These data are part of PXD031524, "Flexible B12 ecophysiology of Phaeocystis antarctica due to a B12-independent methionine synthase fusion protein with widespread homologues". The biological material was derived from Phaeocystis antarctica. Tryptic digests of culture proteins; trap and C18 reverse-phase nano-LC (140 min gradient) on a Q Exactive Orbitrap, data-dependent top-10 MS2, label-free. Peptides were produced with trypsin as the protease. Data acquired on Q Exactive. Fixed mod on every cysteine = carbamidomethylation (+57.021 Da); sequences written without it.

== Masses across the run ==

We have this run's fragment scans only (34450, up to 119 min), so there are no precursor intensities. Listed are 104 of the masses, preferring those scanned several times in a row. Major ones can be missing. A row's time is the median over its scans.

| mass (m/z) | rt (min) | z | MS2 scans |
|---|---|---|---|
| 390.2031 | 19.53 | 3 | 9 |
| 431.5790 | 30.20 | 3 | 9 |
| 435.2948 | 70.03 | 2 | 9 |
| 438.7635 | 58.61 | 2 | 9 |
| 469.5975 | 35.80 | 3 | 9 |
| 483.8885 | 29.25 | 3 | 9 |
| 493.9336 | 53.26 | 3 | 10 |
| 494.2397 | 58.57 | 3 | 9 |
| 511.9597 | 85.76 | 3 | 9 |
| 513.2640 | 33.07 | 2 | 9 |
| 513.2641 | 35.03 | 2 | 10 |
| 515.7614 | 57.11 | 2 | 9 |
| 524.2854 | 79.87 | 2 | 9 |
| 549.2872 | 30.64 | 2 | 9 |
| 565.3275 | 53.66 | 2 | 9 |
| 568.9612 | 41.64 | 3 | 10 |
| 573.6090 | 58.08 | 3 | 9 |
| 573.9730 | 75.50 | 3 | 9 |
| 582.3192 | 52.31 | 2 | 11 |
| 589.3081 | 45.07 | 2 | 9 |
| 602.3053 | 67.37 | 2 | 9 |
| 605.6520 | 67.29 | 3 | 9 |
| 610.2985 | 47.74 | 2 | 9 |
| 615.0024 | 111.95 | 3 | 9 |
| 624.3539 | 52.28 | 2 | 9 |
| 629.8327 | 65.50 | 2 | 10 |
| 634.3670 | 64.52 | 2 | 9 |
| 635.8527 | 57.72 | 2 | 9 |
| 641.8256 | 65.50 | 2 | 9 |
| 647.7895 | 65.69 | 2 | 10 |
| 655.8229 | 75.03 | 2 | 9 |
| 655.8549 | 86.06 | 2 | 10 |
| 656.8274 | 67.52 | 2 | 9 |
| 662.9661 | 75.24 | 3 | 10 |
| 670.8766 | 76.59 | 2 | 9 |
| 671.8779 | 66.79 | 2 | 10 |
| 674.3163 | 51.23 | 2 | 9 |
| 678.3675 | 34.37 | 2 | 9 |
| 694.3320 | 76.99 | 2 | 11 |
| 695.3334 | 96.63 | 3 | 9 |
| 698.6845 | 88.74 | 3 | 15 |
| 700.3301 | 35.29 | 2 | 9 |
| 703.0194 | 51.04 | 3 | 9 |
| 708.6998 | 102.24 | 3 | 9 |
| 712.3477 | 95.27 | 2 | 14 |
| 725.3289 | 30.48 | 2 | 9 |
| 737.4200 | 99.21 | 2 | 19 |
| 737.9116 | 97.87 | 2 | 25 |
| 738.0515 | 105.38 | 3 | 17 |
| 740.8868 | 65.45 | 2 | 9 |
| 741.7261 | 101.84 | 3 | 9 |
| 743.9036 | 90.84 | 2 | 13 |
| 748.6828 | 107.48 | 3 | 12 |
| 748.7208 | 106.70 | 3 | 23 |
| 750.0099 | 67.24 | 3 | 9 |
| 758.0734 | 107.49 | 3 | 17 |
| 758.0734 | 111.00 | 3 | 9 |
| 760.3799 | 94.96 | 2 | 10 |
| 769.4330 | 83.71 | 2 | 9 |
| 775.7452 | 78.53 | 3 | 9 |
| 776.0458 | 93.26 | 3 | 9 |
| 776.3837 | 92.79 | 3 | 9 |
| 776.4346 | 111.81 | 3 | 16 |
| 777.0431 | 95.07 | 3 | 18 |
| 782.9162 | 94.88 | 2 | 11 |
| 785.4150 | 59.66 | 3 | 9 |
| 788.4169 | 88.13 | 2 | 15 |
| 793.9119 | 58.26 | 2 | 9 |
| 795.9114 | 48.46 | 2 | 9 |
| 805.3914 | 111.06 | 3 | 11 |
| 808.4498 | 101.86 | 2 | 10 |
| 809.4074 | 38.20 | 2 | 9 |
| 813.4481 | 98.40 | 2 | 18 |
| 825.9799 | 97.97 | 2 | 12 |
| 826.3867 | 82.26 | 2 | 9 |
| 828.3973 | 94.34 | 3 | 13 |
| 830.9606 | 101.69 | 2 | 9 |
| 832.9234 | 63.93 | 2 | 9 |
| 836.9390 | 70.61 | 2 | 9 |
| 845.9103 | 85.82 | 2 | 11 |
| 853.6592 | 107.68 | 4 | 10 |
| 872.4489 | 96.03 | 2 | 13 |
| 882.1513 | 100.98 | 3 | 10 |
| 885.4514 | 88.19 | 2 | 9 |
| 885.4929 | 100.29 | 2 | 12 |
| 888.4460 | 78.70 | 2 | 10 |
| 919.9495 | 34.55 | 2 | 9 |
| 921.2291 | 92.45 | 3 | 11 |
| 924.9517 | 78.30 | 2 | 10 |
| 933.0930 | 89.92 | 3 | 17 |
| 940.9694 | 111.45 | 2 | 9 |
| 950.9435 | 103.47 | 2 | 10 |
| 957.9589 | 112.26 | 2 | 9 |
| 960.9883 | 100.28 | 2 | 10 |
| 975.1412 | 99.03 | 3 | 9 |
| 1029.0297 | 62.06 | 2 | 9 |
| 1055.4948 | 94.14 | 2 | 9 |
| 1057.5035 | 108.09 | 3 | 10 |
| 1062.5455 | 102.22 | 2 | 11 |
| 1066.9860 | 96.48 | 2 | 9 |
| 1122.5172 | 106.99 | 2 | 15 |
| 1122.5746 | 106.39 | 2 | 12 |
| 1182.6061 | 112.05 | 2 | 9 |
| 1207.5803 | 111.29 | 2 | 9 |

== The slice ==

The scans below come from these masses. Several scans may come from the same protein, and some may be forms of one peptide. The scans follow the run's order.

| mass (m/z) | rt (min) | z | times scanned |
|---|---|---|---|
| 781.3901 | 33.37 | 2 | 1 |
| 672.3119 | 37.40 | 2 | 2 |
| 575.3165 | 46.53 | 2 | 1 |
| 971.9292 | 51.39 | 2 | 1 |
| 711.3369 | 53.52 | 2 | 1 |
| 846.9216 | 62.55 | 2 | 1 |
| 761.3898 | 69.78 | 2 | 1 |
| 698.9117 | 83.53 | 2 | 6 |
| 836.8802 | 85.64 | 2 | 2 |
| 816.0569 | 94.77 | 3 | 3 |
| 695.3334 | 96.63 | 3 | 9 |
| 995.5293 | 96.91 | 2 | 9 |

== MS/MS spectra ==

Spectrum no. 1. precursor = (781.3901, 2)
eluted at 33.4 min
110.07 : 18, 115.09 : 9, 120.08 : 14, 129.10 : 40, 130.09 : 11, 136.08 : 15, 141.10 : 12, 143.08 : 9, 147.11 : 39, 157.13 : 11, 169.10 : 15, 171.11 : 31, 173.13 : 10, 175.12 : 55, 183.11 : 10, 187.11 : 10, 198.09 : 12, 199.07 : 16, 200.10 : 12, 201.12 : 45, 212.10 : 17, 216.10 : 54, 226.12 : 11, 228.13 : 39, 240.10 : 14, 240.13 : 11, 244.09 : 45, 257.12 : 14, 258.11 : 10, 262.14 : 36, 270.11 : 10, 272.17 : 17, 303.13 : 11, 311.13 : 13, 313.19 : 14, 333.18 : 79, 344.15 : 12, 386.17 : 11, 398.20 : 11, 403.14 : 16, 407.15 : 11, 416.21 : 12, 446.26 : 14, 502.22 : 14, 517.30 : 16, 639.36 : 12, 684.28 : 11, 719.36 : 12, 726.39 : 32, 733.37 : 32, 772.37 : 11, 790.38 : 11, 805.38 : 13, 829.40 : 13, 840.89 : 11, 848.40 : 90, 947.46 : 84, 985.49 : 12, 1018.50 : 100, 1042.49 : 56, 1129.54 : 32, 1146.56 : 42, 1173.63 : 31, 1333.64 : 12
Interpretation: LSSQQAVDTDAIADK - firm, 99%
Source protein: PPIase cyclophilin-type domain-containing protein (PANT1444_LOCUS15878, A0A7S0HQM2)
Fragment assignments:
y1-H2O	129.10
y1-NH3	130.09
y1	147.11
int AV	171.11
a2	173.13
b2-H2O	183.11
int SQ-H2O	198.09
int QA	200.10
b2	201.12
int SQ	216.10
int QQ	257.12
y2	262.14
int SSQ	303.13
y3	333.18
int SQQ	344.15
b4-H2O	398.20
int DTDA	403.14
b4	416.21
y4	446.26
y5	517.30
y7	733.37
b8	829.40
y8	848.40
y9	947.46
y10	1018.50
y11-NH3	1129.54
y11	1146.56

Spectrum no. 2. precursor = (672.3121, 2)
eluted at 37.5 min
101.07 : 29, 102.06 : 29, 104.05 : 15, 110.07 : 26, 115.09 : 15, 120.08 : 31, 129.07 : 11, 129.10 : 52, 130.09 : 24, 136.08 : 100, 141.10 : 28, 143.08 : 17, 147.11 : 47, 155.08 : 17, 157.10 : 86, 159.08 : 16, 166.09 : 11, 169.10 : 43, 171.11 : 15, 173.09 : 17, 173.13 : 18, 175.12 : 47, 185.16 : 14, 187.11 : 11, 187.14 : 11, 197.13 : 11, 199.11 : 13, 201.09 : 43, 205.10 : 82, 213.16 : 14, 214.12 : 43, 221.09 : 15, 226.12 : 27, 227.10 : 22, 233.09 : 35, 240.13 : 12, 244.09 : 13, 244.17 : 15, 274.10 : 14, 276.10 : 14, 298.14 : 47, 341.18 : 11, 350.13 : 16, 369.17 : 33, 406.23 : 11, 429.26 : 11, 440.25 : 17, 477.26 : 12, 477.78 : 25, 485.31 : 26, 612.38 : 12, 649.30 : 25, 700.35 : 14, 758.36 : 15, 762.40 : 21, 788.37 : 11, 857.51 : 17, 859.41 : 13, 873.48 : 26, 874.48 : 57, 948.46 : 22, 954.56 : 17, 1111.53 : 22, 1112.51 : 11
Interpretation: TMYGELGDASATK - firm, 99%
Source protein: Splicing factor SF3a60 binding domain-containing protein (PANT1444_LOCUS19899, A0A7S0NEV1)
Fragment assignments:
E immonium	102.06
M immonium	104.05
y1-H2O	129.10
y1-NH3	130.09
Y immonium	136.08
y1	147.11
a2	205.10
b2	233.09
int GDA	244.09
int DAS	274.10
int YGE	350.13
y4	406.23
y5	477.26
y8	762.40
y10	948.46
y11	1111.53

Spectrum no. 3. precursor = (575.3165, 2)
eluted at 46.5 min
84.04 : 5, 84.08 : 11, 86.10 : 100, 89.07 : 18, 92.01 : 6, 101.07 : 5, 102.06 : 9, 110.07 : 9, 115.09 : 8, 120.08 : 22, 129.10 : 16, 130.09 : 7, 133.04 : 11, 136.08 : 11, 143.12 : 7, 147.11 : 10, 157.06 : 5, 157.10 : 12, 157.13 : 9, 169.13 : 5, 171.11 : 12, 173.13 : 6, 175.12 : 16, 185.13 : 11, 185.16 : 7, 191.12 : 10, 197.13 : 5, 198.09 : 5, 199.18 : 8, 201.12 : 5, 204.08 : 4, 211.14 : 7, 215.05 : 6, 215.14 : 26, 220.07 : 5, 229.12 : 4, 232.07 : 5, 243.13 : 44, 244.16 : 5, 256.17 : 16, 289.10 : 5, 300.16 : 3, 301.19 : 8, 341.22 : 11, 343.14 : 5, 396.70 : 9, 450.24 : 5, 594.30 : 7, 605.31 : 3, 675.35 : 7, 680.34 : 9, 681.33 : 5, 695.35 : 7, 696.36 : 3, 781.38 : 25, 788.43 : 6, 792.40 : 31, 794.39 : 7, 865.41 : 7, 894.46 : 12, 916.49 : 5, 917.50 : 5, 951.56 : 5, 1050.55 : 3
Interpretation: VGVITTEAGFR - firm, 99%
Source protein: Uncharacterized protein (PANT1444_LOCUS9088, A0A7S0HJG8)
Fragment assignments:
E-H2O immonium	84.04
L/I immonium	86.10
E immonium	102.06
F immonium	120.08
a2	129.10
b2	157.10
y1	175.12
b3	256.17
y4	450.24
y6	680.34
y7	781.38
y8	894.46
y10	1050.55

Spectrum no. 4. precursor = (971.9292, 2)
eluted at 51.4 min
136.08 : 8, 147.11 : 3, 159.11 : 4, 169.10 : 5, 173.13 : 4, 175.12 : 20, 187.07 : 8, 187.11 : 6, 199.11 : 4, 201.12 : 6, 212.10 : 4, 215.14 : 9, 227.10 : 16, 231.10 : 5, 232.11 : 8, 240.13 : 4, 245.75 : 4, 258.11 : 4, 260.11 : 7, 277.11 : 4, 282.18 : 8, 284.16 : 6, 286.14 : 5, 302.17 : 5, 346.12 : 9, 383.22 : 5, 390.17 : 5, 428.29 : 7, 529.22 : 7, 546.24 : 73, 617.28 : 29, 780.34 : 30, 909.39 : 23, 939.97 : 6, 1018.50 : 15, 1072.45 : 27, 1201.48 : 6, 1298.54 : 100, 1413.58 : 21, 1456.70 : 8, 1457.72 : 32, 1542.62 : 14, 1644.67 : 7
Interpretation: VSLTEDPEYEYAPCNR - firm, 99%
Source protein: Uncharacterized protein (PANT1444_LOCUS14347, A0A7S0HNP2)
Fragment assignments:
Y immonium	136.08
a2	159.11
b2-H2O	169.10
int SL-CO	173.13
y1	175.12
b2	187.11
int PE-CO	199.11
int SL	201.12
int LT	215.14
int PE	227.10
int TE	231.10
b3-H2O	282.18
int SLT-H2O	284.16
int SLT	302.17
int TED	346.12
b4-H2O	383.22
int PEY	390.17
y4-NH3	529.22
y4	546.24
y5	617.28
y6	780.34
y7	909.39
y8	1072.45
y9	1201.48
y10	1298.54
y11	1413.58
y12	1542.62

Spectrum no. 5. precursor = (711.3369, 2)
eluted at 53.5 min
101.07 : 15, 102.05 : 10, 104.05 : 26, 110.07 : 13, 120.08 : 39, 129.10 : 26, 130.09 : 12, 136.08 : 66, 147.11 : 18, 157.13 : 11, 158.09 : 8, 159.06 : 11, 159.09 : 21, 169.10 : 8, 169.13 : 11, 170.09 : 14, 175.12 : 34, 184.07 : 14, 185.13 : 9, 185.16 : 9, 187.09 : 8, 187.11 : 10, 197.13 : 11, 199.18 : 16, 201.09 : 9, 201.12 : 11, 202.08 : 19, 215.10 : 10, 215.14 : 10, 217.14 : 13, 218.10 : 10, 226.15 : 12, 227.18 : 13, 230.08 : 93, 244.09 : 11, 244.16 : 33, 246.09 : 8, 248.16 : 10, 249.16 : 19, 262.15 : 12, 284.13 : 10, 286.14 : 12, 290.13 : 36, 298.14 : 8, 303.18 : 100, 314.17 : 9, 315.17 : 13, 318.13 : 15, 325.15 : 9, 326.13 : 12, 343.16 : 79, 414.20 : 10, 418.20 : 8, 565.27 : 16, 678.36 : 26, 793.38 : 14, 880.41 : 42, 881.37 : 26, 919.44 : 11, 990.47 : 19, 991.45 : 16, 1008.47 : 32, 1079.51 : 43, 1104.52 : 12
Interpretation: NDLAQSDIFDQR - firm, 99%
Source protein: eRF1/Pelota-like N-terminal domain-containing protein (PANT1444_LOCUS10476, A0A7S0HLA8)
Fragment assignments:
Q immonium	101.07
F immonium	120.08
int LA-CO	157.13
y1-NH3	158.09
y1	175.12
int LA	185.13
a2	202.08
b2	230.08
int DQ	244.09
y2	303.18
a3	315.17
b3-H2O	325.15
b3-NH3	326.13
b3	343.16
b4	414.20
y3	418.20
y4	565.27
y5	678.36
y6	793.38
y7	880.41
y8-H2O	990.47
y8-NH3	991.45
y8	1008.47
y9	1079.51

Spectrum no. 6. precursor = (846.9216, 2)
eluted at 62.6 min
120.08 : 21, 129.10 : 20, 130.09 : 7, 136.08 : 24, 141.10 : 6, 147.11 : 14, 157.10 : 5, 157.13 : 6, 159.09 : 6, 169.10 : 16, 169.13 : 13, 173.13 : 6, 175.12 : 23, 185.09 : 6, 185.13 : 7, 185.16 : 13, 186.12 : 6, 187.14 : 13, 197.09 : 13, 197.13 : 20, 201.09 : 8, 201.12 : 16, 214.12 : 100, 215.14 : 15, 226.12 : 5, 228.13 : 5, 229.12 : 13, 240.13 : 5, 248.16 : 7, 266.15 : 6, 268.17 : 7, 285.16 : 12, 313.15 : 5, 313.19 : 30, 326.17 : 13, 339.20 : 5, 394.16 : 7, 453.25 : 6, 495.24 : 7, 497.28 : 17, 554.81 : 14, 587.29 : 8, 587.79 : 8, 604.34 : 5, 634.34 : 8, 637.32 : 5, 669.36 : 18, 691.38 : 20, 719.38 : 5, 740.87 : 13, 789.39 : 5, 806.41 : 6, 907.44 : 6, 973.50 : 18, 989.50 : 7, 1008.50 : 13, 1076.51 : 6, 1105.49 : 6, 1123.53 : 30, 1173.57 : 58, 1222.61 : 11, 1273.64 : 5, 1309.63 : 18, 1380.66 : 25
Interpretation: VNVASVDTTDSGWLTK - good, 90%
Source protein: Thioredoxin domain-containing protein (PANT1444_LOCUS1092, A0A7S0DYY7)
Fragment assignments:
y1-H2O	129.10
y1-NH3	130.09
y1	147.11
W immonium	159.09
a2	186.12
b2-NH3	197.09
b2	214.12
y2	248.16
int NVA	285.16
b3	313.19
b5-H2O	453.25
y5	604.34
y6	691.38
y7	806.41
y8	907.44
y9	1008.50
y10	1123.53
y11	1222.61
y12	1309.63
y13	1380.66

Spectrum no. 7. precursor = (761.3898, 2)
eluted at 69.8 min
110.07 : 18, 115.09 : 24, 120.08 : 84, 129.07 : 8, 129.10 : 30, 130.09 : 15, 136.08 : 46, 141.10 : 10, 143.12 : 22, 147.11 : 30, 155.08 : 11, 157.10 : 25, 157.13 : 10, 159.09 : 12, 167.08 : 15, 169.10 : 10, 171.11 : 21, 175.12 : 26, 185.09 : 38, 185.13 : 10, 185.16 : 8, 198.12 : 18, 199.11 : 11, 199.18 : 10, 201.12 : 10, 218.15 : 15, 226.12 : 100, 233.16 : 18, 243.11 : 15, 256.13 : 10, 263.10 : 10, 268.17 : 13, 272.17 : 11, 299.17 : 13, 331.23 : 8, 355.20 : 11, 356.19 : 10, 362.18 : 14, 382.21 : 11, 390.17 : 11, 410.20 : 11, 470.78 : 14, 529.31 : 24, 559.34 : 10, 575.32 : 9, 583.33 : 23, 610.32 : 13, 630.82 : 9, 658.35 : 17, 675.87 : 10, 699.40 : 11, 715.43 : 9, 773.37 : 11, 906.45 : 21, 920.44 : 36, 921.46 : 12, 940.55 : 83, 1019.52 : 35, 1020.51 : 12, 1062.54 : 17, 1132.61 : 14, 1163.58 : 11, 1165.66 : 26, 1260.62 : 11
Interpretation: FGGGALVFDEPGVTR - firm, 99%
Source protein: GTPase Der (PANT1444_LOCUS11736, A0A7S0ER96)
Fragment assignments:
F immonium	120.08
y1	175.12
int GGGA	243.11
int GGAL	299.17
int PGVT	355.20
a5	362.18
b5	390.17
y5	529.31
y12++	630.82
y6	658.35
y7	773.37
y8	920.44
y9	1019.52
y10	1132.61

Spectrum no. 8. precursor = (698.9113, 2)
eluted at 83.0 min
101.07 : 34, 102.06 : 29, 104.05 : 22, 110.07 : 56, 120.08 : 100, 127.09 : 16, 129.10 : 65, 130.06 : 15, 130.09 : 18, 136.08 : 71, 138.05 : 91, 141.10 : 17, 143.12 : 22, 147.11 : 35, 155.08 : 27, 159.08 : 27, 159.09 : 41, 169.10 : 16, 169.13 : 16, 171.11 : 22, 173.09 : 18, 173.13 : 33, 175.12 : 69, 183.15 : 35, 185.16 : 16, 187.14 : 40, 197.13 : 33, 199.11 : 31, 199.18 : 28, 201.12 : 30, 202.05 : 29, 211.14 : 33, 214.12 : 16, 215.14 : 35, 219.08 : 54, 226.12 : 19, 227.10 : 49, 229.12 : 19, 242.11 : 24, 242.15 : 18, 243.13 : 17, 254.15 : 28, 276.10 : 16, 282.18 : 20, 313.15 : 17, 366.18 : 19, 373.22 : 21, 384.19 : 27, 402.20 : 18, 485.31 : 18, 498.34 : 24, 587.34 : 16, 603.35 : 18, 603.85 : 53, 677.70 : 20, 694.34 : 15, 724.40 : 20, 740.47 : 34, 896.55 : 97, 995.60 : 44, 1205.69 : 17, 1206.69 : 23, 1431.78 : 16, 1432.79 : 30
Interpretation: unknown

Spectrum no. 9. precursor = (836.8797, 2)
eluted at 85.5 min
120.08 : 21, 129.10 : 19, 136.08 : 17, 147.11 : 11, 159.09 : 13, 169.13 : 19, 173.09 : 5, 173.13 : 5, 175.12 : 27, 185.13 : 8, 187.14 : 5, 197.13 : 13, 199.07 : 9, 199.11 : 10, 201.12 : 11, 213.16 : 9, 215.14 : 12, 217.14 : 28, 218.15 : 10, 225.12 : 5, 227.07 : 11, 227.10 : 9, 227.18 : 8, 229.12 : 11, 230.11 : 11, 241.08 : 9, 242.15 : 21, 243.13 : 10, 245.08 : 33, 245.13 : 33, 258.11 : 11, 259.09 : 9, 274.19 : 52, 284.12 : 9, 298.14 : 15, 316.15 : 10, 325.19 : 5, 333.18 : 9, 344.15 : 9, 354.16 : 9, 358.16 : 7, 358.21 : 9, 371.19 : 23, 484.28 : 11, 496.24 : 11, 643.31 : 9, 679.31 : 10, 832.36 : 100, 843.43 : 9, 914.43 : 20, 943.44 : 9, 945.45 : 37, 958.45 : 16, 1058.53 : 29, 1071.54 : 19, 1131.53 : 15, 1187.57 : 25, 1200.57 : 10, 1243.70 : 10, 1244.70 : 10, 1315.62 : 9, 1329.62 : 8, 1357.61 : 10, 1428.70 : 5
Interpretation: EDVEEIDSLFYDAK - firm, 99%
Source protein: RuvB-like helicase (PANT1444_LOCUS12995, A0A7S0HSJ1)
Fragment assignments:
F immonium	120.08
y1-H2O	129.10
Y immonium	136.08
y1	147.11
y2-NH3	201.12
y2	218.15
b2-H2O	227.07
b2	245.08
a3	316.15
y3	333.18
b3	344.15
int VEE	358.16
y4	496.24
y5	643.31
y7	843.43
y8	958.45
y9	1071.54
y10	1200.57
y11	1329.62
y12	1428.70
Looks chimeric with: LMLQEILPCEGDVR [z=2] - y1 175.12, b2 245.13, y2 274.19, b3 358.21, y7 832.36, y8 945.45, y9 1058.53, y10 1187.57, y11 1315.62

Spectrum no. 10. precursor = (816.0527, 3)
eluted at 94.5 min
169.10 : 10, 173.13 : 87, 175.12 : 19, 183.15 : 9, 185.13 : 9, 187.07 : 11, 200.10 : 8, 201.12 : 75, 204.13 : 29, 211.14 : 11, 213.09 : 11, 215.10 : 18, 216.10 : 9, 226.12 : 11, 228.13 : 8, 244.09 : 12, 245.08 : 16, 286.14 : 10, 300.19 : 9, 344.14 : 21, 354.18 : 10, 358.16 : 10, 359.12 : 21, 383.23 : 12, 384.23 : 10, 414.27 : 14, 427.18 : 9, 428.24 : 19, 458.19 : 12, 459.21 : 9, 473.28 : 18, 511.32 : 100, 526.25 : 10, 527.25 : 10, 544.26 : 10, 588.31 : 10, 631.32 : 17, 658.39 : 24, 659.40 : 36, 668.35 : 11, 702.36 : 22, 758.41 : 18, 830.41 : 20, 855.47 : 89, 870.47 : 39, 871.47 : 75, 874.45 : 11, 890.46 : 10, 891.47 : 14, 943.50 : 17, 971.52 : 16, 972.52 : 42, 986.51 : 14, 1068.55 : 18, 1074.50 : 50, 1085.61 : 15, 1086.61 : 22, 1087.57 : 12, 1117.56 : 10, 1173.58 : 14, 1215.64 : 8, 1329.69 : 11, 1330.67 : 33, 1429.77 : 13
Interpretation: AAIGDPDSIFNEETMPGLDANLR - good, 90%
Source protein: S1 motif domain-containing protein (PANT1444_LOCUS1895, A0A7S0DZL6)
Fragment assignments:
y1	175.12
y5-NH3++	286.14
y8++	428.24
y4	473.28
y5	588.31
y7	758.41
y8	855.47
y9	986.51
y10	1087.57

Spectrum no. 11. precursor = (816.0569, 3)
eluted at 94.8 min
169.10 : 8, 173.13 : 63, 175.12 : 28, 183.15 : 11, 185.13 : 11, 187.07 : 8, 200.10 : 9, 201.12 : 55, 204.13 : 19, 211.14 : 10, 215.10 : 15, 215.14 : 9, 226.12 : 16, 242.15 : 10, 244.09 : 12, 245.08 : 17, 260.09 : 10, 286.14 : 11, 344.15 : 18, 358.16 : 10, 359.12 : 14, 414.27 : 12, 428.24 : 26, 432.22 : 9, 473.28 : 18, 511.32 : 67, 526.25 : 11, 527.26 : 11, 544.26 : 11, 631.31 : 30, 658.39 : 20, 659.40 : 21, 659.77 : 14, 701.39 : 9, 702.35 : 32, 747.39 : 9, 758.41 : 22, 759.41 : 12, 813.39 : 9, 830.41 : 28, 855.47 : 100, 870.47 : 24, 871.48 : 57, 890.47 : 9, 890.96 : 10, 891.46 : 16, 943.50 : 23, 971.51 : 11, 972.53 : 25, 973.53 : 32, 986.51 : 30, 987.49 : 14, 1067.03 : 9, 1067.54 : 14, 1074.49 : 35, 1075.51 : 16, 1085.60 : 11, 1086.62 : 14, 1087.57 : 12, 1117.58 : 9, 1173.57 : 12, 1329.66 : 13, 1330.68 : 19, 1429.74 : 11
The same precursor as scan 10 and at about the same time. Recurring here: scan 10's y1, y4, y7, y8, y8++, y9 and y10.
Interpretation: AAIGDPDSIFNEETMPGLDANLR - good, 90%
Source protein: S1 motif domain-containing protein (PANT1444_LOCUS1895, A0A7S0DZL6)
Fragment assignments:
y1	175.12
int AIG	242.15
int IGD	286.14
y8++	428.24
y4	473.28
y6	701.39
y7	758.41
y8	855.47
y9	986.51
b10	987.49
y10	1087.57

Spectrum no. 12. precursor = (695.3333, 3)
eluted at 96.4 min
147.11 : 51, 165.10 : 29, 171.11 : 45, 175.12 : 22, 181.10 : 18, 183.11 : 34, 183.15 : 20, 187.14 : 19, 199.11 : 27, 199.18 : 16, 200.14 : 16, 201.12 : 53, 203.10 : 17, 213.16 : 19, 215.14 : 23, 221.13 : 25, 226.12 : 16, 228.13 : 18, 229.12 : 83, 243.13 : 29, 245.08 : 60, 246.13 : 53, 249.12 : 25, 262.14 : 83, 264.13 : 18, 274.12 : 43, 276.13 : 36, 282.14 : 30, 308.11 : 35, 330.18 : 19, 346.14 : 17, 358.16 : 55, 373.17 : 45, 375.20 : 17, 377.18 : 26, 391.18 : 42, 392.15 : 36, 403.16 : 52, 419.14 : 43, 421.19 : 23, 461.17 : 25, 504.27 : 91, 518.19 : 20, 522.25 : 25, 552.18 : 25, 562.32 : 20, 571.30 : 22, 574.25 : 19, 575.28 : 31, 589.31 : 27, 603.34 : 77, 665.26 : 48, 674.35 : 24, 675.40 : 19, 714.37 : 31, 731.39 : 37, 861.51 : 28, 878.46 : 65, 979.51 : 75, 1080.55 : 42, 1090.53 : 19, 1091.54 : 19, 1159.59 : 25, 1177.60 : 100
Interpretation: IDEFCLEPTTFQVLEDK - firm, 99%
Source protein: Uncharacterized protein (PANT1444_LOCUS10839, A0A7S0EMT2)
Fragment assignments:
y1	147.11
int PT-CO	171.11
int PT-H2O	181.10
int PT	199.11
int QV-CO	200.14
a2	201.12
int TT	203.10
int VL	213.16
int LE-CO	215.14
int TF-CO	221.13
int QV	228.13
b2	229.12
int LE	243.13
int DE	245.08
int CL-CO	246.13
int TF	249.12
y2	262.14
int CL	274.12
int FQ	276.13
int FC	308.11
b3	358.16
y3-H2O	373.17
int FQV	375.20
int TFQ	377.18
y3	391.18
int DEF	392.15
int CLE	403.16
int FCL	421.19
y4	504.27
int DEFC	552.18
int PTTFQ	575.28
y10++	589.31
y5	603.34
b5	665.26
int PTTFQV	674.35
y6-NH3	714.37
y6	731.39
y7	878.46
y8	979.51
y9	1080.55
y10-H2O	1159.59
y10	1177.60

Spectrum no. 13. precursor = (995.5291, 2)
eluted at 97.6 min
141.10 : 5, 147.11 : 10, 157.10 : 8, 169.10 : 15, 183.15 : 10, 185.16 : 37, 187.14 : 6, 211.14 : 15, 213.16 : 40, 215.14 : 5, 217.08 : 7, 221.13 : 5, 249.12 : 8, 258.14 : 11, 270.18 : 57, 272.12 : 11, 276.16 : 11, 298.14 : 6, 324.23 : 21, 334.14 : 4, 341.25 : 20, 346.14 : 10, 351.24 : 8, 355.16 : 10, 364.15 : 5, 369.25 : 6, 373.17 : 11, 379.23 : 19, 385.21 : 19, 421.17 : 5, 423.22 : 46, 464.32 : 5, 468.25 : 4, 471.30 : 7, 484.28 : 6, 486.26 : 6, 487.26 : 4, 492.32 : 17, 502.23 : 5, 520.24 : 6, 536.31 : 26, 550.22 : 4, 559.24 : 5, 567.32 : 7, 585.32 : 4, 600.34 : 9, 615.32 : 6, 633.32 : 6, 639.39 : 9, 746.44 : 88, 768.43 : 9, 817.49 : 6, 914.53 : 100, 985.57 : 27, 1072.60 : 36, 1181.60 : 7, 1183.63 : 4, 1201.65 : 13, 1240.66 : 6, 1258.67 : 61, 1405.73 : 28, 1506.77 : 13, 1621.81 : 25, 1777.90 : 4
Interpretation: none found

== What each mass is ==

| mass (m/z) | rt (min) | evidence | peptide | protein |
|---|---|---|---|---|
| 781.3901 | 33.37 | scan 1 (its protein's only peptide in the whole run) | LSSQQAVDTDAIADK | PPIase cyclophilin-type domain-containing protein (A0A7S0HQM2) (rests on one peptide) |
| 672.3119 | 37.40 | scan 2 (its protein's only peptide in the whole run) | TMYGELGDASATK | Splicing factor SF3a60 binding domain-containing protein (A0A7S0NEV1) (rests on one peptide) |
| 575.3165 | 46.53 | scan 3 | VGVITTEAGFR | Uncharacterized protein (A0A7S0HJG8) |
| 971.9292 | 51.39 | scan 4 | VSLTEDPEYEYAPCNR | Uncharacterized protein (A0A7S0HNP2) |
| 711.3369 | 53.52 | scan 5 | NDLAQSDIFDQR | eRF1/Pelota-like N-terminal domain-containing protein (A0A7S0HLA8) |
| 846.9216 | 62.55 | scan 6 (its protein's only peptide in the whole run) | VNVASVDTTDSGWLTK | Thioredoxin domain-containing protein (A0A7S0DYY7) (rests on one peptide) |
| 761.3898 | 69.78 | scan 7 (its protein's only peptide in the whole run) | FGGGALVFDEPGVTR | GTPase Der (A0A7S0ER96) (rests on one peptide) |
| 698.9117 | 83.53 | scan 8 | unassigned | - |
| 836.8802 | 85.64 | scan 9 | EDVEEIDSLFYDAK | RuvB-like helicase (A0A7S0HSJ1) |
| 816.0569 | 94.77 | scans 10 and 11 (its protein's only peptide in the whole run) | AAIGDPDSIFNEETMPGLDANLR | S1 motif domain-containing protein (A0A7S0DZL6) (rests on one peptide) |
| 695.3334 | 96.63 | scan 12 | IDEFCLEPTTFQVLEDK | Uncharacterized protein (A0A7S0EMT2) |
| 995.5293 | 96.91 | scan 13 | unassigned | - |